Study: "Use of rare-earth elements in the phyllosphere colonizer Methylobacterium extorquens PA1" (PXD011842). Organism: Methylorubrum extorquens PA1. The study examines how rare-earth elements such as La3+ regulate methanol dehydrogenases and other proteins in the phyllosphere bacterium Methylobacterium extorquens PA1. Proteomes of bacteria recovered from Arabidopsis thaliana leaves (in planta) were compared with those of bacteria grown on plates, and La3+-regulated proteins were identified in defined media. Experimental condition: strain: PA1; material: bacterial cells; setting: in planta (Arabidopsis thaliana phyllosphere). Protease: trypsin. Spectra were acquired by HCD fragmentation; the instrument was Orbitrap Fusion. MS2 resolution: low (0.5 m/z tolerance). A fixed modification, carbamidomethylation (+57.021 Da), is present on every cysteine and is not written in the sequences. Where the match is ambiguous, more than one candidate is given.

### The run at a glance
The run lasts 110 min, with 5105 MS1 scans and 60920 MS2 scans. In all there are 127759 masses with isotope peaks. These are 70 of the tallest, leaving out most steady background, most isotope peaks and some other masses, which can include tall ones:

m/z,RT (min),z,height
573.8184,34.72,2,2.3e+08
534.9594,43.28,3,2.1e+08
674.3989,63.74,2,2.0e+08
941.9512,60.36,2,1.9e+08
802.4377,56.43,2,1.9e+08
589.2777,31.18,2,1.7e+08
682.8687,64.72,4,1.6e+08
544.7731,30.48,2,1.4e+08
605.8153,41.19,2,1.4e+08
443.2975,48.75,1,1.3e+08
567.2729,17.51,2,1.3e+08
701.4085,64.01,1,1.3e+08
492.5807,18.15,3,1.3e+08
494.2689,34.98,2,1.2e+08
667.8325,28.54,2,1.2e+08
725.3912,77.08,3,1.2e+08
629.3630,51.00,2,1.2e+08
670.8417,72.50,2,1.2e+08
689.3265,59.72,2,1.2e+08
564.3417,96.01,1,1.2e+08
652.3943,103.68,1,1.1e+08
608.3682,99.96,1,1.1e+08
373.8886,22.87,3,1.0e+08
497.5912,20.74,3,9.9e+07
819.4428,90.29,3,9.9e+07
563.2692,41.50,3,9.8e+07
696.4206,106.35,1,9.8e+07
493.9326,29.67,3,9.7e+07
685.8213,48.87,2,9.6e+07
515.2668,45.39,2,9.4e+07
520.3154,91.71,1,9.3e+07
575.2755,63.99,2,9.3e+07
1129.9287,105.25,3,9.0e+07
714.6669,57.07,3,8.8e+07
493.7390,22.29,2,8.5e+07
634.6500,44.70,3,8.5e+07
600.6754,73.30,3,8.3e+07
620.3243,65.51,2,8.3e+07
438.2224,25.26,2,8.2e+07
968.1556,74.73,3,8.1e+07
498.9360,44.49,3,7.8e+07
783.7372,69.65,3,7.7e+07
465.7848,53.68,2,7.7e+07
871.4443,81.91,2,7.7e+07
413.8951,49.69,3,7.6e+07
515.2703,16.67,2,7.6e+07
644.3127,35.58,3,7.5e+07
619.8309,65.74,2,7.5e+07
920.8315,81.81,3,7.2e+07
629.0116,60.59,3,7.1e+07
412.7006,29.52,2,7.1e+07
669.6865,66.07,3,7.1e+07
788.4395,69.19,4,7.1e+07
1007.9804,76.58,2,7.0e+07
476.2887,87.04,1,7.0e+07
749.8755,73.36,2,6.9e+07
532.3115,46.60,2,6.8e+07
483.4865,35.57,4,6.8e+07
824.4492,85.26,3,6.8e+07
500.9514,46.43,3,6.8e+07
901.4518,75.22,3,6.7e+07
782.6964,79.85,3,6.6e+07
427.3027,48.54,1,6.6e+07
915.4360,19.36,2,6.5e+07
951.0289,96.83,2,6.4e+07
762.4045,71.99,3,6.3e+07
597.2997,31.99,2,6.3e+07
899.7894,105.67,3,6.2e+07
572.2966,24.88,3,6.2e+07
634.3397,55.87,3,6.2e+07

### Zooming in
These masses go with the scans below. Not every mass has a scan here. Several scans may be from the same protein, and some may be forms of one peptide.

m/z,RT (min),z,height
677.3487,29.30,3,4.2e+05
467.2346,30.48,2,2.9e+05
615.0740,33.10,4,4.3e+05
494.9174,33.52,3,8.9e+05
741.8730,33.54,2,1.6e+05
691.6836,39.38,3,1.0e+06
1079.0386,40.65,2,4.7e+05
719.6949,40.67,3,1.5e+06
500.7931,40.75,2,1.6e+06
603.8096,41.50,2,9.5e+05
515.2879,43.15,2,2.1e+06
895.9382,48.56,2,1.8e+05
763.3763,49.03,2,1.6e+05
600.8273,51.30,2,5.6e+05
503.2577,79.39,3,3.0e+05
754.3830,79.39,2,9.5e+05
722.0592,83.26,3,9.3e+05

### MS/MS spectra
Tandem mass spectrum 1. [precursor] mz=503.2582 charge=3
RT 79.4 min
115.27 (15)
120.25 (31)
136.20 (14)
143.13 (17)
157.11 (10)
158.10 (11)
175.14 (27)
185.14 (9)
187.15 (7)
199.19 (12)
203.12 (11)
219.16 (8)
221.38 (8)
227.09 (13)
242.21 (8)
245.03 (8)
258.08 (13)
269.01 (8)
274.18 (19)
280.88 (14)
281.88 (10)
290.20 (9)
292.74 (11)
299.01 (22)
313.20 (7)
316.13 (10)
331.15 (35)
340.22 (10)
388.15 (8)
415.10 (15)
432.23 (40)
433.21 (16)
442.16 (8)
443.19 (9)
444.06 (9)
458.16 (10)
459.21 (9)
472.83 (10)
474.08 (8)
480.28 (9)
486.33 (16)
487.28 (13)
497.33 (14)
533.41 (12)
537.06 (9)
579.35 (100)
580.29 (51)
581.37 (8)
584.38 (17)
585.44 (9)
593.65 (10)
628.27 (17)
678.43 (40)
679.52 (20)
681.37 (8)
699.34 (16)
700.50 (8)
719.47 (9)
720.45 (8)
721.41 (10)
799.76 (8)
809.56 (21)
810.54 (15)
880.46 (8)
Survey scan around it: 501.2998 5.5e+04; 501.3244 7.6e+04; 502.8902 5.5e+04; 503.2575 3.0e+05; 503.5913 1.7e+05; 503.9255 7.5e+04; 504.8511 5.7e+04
Explained peaks: y1 at 175.14, y2 at 274.18, y3 at 331.15, y4 at 432.23, y5 at 579.35, y5++ at 290.20, y6 at 678.43, y7 at 809.56, y8 at 880.46, b2 at 143.13, b3 at 258.08, b5 at 458.16, b7 at 628.27, b8 at 699.34, y1-H2O at 157.11, y1-NH3 at 158.10, y3-H2O at 313.20, b8-H2O at 681.37, Imm-F at 120.25, y5 isotope at 580.29, y6 isotope at 679.52, b8 isotope at 700.50
ID: AADEAGLAMVFTGVR (high, 99%)
Source protein: Bifunctional purine biosynthesis protein PurH (purH, B7KPP2, Methylorubrum extorquens)

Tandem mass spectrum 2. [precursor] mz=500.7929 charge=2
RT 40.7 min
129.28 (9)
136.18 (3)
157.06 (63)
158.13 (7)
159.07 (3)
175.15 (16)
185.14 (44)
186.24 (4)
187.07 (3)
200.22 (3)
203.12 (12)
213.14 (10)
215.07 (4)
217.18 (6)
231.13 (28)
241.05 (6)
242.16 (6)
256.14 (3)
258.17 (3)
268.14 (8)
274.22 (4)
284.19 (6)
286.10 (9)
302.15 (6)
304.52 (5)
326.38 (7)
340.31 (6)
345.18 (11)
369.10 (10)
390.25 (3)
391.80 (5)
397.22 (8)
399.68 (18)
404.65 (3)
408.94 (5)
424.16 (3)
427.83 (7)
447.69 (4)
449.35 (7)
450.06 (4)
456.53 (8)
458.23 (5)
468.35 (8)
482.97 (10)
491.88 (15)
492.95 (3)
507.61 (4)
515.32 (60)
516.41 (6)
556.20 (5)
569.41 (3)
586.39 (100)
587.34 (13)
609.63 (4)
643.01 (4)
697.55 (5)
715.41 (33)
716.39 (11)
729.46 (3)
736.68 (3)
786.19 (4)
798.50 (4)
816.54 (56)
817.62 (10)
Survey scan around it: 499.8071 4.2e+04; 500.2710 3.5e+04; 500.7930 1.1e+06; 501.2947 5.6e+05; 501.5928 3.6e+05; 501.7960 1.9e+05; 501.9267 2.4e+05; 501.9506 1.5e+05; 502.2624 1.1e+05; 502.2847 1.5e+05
Explained peaks: y1 at 175.15, y2 at 274.22, y3 at 345.18, y5 at 515.32, y6 at 586.39, y7 at 715.41, y8 at 816.54, b2 at 185.14, b3 at 286.10, y2-H2O at 256.14, y6-NH3 at 569.41, b3-H2O at 268.14, b4-H2O at 397.22, b5-H2O at 468.35, a2 at 157.06, prec-H2O++ at 491.88, y5 isotope at 516.41, y6 isotope at 587.34, y7 isotope at 716.39, y8 isotope at 817.62
ID: ALTEAGLAVR (high, 99%)
Source protein: Bifunctional purine biosynthesis protein PurH (purH, B7KPP2, Methylorubrum extorquens)

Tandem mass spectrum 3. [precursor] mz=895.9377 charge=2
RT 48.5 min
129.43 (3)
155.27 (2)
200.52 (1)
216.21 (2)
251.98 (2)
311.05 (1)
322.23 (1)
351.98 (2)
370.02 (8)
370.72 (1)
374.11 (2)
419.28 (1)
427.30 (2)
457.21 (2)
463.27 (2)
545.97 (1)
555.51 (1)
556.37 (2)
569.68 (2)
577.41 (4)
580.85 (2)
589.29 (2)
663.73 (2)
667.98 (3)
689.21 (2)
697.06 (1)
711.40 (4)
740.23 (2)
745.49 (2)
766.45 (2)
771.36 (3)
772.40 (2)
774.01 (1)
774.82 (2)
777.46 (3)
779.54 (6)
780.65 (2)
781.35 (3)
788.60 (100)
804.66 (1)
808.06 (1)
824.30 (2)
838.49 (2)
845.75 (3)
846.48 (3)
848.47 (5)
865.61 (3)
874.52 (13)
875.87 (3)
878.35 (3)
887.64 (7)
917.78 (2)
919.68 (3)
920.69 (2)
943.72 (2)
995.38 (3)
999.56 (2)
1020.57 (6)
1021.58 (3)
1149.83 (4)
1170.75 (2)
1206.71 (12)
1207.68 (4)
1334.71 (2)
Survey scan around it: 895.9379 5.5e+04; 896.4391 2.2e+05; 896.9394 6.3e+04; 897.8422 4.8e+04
Explained peaks: y5 at 577.41, y7 at 777.46, y8 at 848.47, y9 at 919.68, y10 at 1020.57, y12 at 1206.71, y13++ at 667.98, y14++ at 711.40, y16++ at 788.60, b2 at 216.21, b4 at 370.02, b8 at 771.36, y9 isotope at 920.69, y10 isotope at 1021.58, y12 isotope at 1207.68
ID: [Carbamyl]-GDPGSKGETAATVSAPFR (fairly high, 85%)
Source protein: Collagen-like protein (TK0001_5335, A0A2N9AX65, Methylorubrum extorquens)

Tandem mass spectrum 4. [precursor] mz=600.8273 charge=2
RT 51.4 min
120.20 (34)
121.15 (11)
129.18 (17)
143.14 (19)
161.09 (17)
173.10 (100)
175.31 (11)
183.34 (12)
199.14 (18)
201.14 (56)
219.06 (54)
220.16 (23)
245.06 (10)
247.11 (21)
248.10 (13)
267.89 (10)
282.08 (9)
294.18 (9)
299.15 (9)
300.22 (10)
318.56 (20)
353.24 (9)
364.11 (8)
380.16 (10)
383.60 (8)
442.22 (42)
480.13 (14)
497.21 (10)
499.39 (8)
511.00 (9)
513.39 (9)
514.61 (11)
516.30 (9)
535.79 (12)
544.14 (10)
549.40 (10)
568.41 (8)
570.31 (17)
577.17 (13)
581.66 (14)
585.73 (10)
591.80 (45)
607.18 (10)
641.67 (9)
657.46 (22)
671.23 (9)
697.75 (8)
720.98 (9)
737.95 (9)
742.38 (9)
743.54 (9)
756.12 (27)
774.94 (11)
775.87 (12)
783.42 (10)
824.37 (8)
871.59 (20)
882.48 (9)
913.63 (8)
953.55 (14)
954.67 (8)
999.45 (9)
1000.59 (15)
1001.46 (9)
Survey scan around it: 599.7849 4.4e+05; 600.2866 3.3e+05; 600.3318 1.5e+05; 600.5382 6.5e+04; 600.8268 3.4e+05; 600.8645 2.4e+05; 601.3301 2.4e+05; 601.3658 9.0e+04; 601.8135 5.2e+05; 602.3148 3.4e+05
Explained peaks: y2 at 161.09, y5 at 442.22, y6 at 570.31, y7 at 657.46, y9 at 871.59, y10 at 1000.59, b2 at 201.14, b5 at 544.14, y2-H2O at 143.14, b7-NH3 at 742.38, a2 at 173.10, a5 at 516.30, prec-H2O++ at 591.80, y10 isotope at 1001.46
ID: SLEDVSKPLAAA (high, 99%)
Source protein: MFS transporter (BK022_14770, A0A1S1NZA9, Methylorubrum extorquens)

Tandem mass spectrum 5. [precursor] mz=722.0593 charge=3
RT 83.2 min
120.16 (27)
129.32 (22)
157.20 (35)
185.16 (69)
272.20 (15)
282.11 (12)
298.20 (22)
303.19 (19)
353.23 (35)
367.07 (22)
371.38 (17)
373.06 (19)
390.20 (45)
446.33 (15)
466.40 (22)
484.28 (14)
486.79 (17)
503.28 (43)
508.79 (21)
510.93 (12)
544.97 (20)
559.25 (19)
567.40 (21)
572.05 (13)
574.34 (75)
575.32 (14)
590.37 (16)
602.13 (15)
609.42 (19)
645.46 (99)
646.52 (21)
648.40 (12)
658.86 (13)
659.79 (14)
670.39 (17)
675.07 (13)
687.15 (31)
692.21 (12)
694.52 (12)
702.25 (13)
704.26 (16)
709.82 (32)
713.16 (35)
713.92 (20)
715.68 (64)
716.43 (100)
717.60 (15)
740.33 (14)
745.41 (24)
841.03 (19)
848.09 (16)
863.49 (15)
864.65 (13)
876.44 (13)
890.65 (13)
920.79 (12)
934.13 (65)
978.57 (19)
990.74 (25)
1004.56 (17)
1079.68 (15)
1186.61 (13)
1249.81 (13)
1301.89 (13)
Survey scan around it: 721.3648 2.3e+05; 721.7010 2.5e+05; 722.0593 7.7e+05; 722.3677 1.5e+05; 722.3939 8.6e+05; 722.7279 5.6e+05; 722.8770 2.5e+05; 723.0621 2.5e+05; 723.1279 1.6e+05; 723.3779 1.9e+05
Explained peaks: y2 at 303.19, y3 at 390.20, y4 at 503.28, y5 at 574.34, y6 at 645.46, y7 at 716.43, y8 at 863.49, y9 at 978.57, y10 at 1079.68, y12 at 1249.81, y14++ at 740.33, y16++ at 841.03, y17++ at 890.65, y18++ at 934.13, y19++ at 990.74, b2 at 185.16, b3 at 298.20, b5 at 484.28, b10++ at 486.79, b12 at 1186.61, b5-H2O at 466.40, a2 or y1-H2O at 157.20, Imm-F at 120.16, y5 isotope at 575.32, y6 isotope at 646.52, y7 isotope at 717.60
ID: ALLSVSDKTGLTDFAAALSQR (high, 99%)
Source protein: Bifunctional purine biosynthesis protein PurH (purH, B7KPP2, Methylorubrum extorquens)

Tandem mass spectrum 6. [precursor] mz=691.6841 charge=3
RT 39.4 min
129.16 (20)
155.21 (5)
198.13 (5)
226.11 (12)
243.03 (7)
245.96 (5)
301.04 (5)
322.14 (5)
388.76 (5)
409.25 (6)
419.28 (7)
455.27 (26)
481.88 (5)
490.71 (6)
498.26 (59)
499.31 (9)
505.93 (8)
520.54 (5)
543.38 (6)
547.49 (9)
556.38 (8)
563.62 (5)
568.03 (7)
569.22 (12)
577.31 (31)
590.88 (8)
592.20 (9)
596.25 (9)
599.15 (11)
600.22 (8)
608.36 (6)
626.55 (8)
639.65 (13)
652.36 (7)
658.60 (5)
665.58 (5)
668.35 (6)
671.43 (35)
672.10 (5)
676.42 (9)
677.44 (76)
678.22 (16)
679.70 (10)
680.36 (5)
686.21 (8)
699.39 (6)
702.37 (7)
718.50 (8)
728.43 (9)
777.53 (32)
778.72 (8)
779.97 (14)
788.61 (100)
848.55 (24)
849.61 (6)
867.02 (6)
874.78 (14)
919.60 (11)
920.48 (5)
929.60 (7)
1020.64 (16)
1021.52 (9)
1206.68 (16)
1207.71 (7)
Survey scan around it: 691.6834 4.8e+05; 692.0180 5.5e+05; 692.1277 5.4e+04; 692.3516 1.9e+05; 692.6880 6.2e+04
Compared with scan 3, this peptide measures about 282.17 Da heavier. The peaks in common include scan 3's y5, y7, y8, y9, y10, y12 and y16++. Shifted by that mass: that scan's b2 to 498.26 (b5 here), b4 to 652.36 (b7 here).
Explained peaks: y2 at 322.14, y3 at 419.28, y4++ at 245.96, y5 at 577.31, y6 at 676.42, y7 at 777.53, y8 at 848.55, y9 at 919.60, y10 at 1020.64, y12 at 1206.68, y16++ at 788.61, y18++ at 874.78, b2 at 198.13, b5 at 498.26, b7 at 652.36, b15++ at 699.39, y19-H2O++ at 929.60, b5 isotope at 499.31, y7 isotope at 778.72, y8 isotope at 849.61, y9 isotope at 920.48, y10 isotope at 1021.52
ID: [Carbamyl]-GPKGDPGSKGETAATVSAPFR (medium, 75%)
Source protein: Collagen-like protein (TK0001_5335, A0A2N9AX65, Methylorubrum extorquens), if the peptide is right

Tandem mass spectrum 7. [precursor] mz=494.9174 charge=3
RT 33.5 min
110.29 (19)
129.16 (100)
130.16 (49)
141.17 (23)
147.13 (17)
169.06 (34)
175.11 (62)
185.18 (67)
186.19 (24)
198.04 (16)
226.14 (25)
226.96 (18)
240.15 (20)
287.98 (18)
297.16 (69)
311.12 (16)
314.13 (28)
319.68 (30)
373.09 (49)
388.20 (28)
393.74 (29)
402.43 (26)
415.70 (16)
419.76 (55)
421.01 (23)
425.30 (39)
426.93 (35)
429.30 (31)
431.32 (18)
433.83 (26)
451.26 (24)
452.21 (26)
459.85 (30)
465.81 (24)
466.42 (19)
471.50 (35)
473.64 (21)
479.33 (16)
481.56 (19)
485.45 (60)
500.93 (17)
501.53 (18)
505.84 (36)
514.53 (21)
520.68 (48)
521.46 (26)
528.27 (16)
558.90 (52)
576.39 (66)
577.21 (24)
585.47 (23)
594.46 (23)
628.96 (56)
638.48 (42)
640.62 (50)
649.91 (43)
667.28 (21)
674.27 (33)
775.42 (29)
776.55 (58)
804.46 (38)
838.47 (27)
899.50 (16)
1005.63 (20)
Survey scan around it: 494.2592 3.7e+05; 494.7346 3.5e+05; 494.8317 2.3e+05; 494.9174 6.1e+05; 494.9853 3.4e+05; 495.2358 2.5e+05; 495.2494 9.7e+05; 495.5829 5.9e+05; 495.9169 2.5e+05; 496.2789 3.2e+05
Explained peaks: y1 at 147.13, y4 at 388.20, y5 at 501.53, y6 at 638.48, y6++ at 319.68, y8 at 838.47, y8++ at 419.76, y9++ at 485.45, y10++ at 520.68, y13+++ at 452.21, y1-H2O at 129.16, b2-H2O at 169.06, b3-H2O at 297.16, Imm-H at 110.29
ID: EGQQAMAEHLAAVK (high, 99%)
Source protein: Uncharacterized protein (BK022_20080, A0A1S1P2M0, Methylorubrum extorquens)

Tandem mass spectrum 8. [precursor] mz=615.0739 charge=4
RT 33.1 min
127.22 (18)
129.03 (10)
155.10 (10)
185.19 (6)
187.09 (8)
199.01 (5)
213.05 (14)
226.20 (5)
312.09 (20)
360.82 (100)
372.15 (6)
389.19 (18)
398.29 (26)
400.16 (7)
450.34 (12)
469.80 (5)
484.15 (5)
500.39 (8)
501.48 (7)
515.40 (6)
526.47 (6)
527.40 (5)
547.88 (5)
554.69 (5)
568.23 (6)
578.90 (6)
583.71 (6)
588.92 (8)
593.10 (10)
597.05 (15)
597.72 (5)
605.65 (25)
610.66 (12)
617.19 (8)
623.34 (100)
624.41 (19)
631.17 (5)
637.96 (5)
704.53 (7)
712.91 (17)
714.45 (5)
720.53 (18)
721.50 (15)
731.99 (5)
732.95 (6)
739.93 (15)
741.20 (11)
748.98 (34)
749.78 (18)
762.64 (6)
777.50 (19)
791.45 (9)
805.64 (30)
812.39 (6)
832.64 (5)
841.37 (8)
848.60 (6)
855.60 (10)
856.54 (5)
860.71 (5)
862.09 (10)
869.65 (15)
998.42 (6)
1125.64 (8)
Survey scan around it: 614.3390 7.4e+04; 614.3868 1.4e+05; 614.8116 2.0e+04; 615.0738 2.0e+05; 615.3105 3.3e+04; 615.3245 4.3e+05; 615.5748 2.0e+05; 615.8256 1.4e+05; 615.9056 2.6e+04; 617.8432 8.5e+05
Explained peaks: y4 at 398.29, y6 at 526.47, y7 at 623.34, y8++ at 360.82, y9 at 777.50, y9++ at 389.19, y10 at 848.60, y20+++ at 597.05, b2 at 187.09, b4 at 372.15, b16++ at 748.98, b17++ at 805.64, b19++ at 869.65, y1-H2O at 129.03, b16-H2O++ at 739.93, y8 or b15++ at 720.53, y7 isotope at 624.41
ID: GEQGLKGETGPKGEAGLAGPPGAPGPK (high, 99%)
Source protein: Collagen-like protein (TK0001_5335, A0A2N9AX65, Methylorubrum extorquens)

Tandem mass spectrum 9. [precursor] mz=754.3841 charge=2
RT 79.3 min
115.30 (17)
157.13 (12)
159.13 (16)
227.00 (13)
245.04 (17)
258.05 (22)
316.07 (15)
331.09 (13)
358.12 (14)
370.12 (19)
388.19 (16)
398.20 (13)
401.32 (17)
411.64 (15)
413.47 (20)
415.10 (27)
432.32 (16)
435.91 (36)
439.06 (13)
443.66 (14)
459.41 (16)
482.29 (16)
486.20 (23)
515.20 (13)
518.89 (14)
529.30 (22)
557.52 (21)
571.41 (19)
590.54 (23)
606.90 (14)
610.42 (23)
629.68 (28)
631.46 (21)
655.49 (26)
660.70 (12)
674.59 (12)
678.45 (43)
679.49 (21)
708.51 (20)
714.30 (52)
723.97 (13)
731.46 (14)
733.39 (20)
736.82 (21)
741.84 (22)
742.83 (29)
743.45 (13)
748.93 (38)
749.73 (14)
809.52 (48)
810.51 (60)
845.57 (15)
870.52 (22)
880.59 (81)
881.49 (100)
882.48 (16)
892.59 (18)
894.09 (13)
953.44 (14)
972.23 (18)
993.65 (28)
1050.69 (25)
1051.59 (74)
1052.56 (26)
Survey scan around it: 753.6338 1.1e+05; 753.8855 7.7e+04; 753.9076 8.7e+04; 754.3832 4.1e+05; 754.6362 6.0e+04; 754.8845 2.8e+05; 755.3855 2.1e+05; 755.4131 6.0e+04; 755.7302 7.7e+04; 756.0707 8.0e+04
The same neutral mass as scan 1, in a different charge state and at about the same time. The peaks in common include that scan's b3, y4, y6, y7 and y8.
Explained peaks: y4 at 432.32, y6 at 678.45, y7 at 809.52, y8 at 880.59, y9 at 993.65, y10 at 1050.69, b3 at 258.05, b6 at 515.20, b7-H2O at 610.42, y6 isotope at 679.49
ID: AADEAGLAMVFTGVR (high, 99%)
Source protein: Bifunctional purine biosynthesis protein PurH (purH, B7KPP2, Methylorubrum extorquens)

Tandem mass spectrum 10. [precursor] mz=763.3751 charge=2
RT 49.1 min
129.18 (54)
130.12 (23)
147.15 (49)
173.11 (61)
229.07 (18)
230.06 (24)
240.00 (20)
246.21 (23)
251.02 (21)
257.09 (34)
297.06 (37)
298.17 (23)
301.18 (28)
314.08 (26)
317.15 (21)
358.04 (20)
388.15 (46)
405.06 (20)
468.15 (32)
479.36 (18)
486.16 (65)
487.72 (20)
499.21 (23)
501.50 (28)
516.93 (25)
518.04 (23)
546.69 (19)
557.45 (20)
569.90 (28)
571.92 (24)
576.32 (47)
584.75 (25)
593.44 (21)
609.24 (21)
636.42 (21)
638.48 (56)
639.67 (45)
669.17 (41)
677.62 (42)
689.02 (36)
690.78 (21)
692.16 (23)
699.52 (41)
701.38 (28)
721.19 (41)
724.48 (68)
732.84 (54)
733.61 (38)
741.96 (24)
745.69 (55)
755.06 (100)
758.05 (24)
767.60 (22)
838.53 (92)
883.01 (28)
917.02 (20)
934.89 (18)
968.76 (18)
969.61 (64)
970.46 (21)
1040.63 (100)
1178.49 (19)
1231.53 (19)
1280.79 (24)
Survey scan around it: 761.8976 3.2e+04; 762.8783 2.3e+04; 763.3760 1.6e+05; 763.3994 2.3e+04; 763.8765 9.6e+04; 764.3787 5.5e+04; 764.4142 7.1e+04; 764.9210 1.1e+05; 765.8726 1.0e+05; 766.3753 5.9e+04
Against scan 7, the neutral mass is about 43.01 Da heavier. Shared peaks include that scan's y1, y4, y5, y6 and y8.
Explained peaks: y1 at 147.15, y2 at 246.21, y3 at 317.15, y4 at 388.15, y5 at 501.50, y6 at 638.48, y7 at 767.60, y8 at 838.53, y9 at 969.61, y10 at 1040.63, y13++ at 677.62, b1 at 173.11, b2 at 230.06, b3 at 358.04, b4 at 486.16, b10++ at 569.90, y1-H2O at 129.18, b4-H2O at 468.15, y9 isotope at 970.46
ID: [Carbamyl]-EGQQAMAEHLAAVK (fairly high, 90%)
Source protein: Uncharacterized protein (BK022_20080, A0A1S1P2M0, Methylorubrum extorquens)

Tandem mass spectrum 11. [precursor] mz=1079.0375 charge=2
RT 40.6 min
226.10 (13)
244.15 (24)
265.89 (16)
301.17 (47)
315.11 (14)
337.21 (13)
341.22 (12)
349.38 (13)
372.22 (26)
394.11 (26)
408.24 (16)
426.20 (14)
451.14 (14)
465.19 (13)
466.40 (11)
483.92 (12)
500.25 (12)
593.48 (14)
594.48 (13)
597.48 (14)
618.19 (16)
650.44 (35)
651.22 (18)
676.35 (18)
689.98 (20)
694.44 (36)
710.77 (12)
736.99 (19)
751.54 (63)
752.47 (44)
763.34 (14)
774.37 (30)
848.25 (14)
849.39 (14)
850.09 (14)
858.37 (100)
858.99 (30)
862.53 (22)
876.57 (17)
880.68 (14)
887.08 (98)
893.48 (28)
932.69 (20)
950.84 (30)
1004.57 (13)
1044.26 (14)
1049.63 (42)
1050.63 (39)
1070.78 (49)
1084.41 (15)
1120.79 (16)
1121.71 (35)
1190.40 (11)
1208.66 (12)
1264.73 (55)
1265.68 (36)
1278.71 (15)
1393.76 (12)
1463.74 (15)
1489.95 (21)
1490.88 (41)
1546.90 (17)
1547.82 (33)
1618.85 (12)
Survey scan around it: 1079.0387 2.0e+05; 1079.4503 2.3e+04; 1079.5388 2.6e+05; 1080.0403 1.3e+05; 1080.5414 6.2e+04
Explained peaks: y2 at 244.15, y3 at 301.17, y4 at 372.22, y6 at 500.25, y7 at 597.48, y8 at 694.44, y9 at 751.54, y12 at 1049.63, y13 at 1120.79, y15 at 1264.73, y17 at 1489.95, y18 at 1546.90, y20++ at 858.37, b10 at 893.48, b15 at 1278.71, b17 at 1463.74, y2-H2O at 226.10, y8-H2O at 676.35, y10-NH3 at 862.53, b7-H2O at 593.48, b8-H2O at 650.44, b10-NH3 at 876.57, b5-NH3 or y5-NH3 at 426.20, y15 isotope at 1265.68
ID: AGEQGPAGPQGSAGLQGPPGAAGPK (high, 99%)
Source protein: Collagen-like protein (TK0001_5335, A0A2N9AX65, Methylorubrum extorquens)

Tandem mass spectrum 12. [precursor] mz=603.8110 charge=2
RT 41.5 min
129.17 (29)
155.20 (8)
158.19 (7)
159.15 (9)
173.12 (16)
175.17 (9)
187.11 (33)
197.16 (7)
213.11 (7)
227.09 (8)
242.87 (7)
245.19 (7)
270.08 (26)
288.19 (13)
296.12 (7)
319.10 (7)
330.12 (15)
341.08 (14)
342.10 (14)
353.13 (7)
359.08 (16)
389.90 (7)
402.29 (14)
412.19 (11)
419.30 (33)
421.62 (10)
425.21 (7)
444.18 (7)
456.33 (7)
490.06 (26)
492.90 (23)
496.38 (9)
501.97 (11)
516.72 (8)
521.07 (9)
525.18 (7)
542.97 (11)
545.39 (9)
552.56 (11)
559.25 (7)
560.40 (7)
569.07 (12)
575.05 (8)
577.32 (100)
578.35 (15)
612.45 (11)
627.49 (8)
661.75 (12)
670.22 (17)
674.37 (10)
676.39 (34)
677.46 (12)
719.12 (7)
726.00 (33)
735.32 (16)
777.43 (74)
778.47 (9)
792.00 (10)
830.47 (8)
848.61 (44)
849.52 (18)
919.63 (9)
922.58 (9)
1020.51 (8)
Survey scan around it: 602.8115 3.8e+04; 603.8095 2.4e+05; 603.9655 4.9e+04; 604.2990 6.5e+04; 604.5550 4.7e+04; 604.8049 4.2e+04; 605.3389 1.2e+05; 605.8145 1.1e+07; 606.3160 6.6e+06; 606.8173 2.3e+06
Relative to scan 3, the neutral mass is about 584.25 Da lighter. Recurring here: that scan's y5, y7, y8, y9 and y10. Shifted by that mass: scan 3's b8 to 187.11 (b2 here).
Explained peaks: y1 at 175.17, y3 at 419.30, y4 at 490.06, y5 at 577.32, y6 at 676.39, y7 at 777.43, y8 at 848.61, y9 at 919.63, y10 at 1020.51, b2 at 187.11, b3 at 288.19, b4 at 359.08, y1-NH3 at 158.19, y5-H2O at 559.25, y8-H2O at 830.47, b3-H2O at 270.08, b4-H2O at 341.08, b5-H2O at 412.19, b7-H2O at 612.45, a2 at 159.15, a5 or y3-NH3 at 402.29, y5 isotope at 578.35, y6 isotope at 677.46, y7 isotope at 778.47, y8 isotope at 849.52
ID: GETAATVSAPFR (high, 99%)
Source protein: Collagen-like protein (TK0001_5335, A0A2N9AX65, Methylorubrum extorquens)

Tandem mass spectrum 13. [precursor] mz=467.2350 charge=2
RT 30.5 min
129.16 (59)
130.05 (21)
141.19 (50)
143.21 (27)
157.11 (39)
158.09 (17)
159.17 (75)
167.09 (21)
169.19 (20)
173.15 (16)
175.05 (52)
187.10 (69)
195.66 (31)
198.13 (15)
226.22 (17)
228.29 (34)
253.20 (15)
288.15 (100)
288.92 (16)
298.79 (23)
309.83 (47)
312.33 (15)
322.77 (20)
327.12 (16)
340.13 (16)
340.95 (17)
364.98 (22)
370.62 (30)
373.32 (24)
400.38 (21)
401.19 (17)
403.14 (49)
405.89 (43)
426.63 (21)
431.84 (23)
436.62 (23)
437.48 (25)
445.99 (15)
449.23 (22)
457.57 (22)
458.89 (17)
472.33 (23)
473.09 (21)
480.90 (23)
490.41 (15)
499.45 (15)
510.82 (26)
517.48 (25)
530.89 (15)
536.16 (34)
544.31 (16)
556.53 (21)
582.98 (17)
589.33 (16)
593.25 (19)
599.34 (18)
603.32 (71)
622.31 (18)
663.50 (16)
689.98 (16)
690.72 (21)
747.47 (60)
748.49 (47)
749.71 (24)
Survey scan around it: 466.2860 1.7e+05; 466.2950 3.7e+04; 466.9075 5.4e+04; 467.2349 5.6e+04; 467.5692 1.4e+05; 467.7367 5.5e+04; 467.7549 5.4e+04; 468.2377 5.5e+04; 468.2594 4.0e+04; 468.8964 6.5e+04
Explained peaks: y1 at 175.05, y2 at 288.15, y3 at 403.14, y5 at 603.32, y7 at 747.47, y8++ at 431.84, b2 at 187.10, y1-H2O at 157.11, a2 at 159.17
ID: ADGSSLDLR (high, 99%)
Source protein: Blue-light-activated histidine kinase (TK0001_2423, A0A1P8QRY5, Methylorubrum extorquens)

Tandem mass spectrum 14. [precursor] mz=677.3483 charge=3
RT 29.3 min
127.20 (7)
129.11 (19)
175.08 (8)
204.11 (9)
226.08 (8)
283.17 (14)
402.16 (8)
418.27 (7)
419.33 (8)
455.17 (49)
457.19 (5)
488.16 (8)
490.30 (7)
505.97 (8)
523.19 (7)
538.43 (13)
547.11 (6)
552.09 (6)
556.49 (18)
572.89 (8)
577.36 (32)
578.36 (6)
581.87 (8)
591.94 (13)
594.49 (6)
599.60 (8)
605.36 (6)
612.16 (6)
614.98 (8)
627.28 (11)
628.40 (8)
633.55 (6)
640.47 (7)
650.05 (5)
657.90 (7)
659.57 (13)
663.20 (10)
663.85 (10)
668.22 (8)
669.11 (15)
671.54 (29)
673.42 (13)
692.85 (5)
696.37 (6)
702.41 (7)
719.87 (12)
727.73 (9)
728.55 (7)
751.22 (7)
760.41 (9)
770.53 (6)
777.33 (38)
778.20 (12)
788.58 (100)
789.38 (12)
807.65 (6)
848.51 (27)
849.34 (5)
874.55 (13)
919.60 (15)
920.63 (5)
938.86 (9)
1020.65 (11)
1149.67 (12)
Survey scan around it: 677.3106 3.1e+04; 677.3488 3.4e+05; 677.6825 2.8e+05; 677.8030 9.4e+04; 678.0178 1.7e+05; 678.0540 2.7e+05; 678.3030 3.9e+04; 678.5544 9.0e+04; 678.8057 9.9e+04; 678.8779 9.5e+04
Compared with scan 12, the neutral mass is about 823.42 Da heavier. Shared peaks include scan 12's y1, y3, y4, y5, y7, y8, y9 and y10.
Explained peaks: y1 at 175.08, y3 at 419.33, y4 at 490.30, y5 at 577.36, y7 at 777.33, y8 at 848.51, y9 at 919.60, y10 at 1020.65, y11 at 1149.67, y13++ at 668.22, y16++ at 788.58, y18++ at 874.55, y19++ at 938.86, b3 at 283.17, b5 at 455.17, b8 at 696.37, b11++ at 505.97, b12++ at 556.49, b13++ at 591.94, b14++ at 627.28, b16++ at 727.73, y3-NH3 at 402.16, y7-NH3 at 760.41, y14-H2O++ at 702.41, b15-H2O++ at 669.11, a2 at 127.20, prec-H2O+++ at 671.54, y5 isotope at 578.36, y7 isotope at 778.20, y8 isotope at 849.34, y9 isotope at 920.63
ID: GPKGDPGSKGETAATVSAPFR (high, 99%)
Source protein: Collagen-like protein (TK0001_5335, A0A2N9AX65, Methylorubrum extorquens)

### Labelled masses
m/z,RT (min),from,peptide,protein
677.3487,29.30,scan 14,GPKGDPGSKGETAATVSAPFR,Collagen-like protein (A0A2N9AX65)
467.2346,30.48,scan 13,ADGSSLDLR,Blue-light-activated histidine kinase (A0A1P8QRY5)
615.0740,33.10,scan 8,GEQGLKGETGPKGEAGLAGPPGAPGPK,Collagen-like protein (A0A2N9AX65)
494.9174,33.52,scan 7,EGQQAMAEHLAAVK,Uncharacterized protein (A0A1S1P2M0)
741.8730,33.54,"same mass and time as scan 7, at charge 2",EGQQAMAEHLAAVK,Uncharacterized protein (A0A1S1P2M0)
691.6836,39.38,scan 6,[Carbamyl]-GPKGDPGSKGETAATVSAPFR (uncertain),"Collagen-like protein (A0A2N9AX65), if the peptide is right"
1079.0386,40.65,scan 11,AGEQGPAGPQGSAGLQGPPGAAGPK,Collagen-like protein (A0A2N9AX65)
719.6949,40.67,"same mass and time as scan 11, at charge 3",AGEQGPAGPQGSAGLQGPPGAAGPK,Collagen-like protein (A0A2N9AX65)
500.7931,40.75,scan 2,ALTEAGLAVR,purH
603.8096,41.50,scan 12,GETAATVSAPFR,Collagen-like protein (A0A2N9AX65)
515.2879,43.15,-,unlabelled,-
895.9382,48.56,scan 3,[Carbamyl]-GDPGSKGETAATVSAPFR,Collagen-like protein (A0A2N9AX65)
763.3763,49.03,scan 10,[Carbamyl]-EGQQAMAEHLAAVK,Uncharacterized protein (A0A1S1P2M0)
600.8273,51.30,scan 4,SLEDVSKPLAAA,MFS transporter (A0A1S1NZA9)
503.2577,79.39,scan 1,AADEAGLAMVFTGVR,purH
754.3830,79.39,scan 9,AADEAGLAMVFTGVR,purH
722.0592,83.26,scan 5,ALLSVSDKTGLTDFAAALSQR,purH

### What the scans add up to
- Scans 1, 2, 5 and 9: 3 peptides of Bifunctional purine biosynthesis protein PurH (purH, B7KPP2, Methylorubrum extorquens). These scans cover residues 11-31, 44-53 and 514-528 of its 532 residues.
- Scans 3, 8, 11, 12 and 14: 5 peptides of Collagen-like protein (TK0001_5335, A0A2N9AX65, Methylorubrum extorquens). These scans cover residues 141-165, 178-204 and 220-240 of its 297 residues. Scan 6 may belong here too.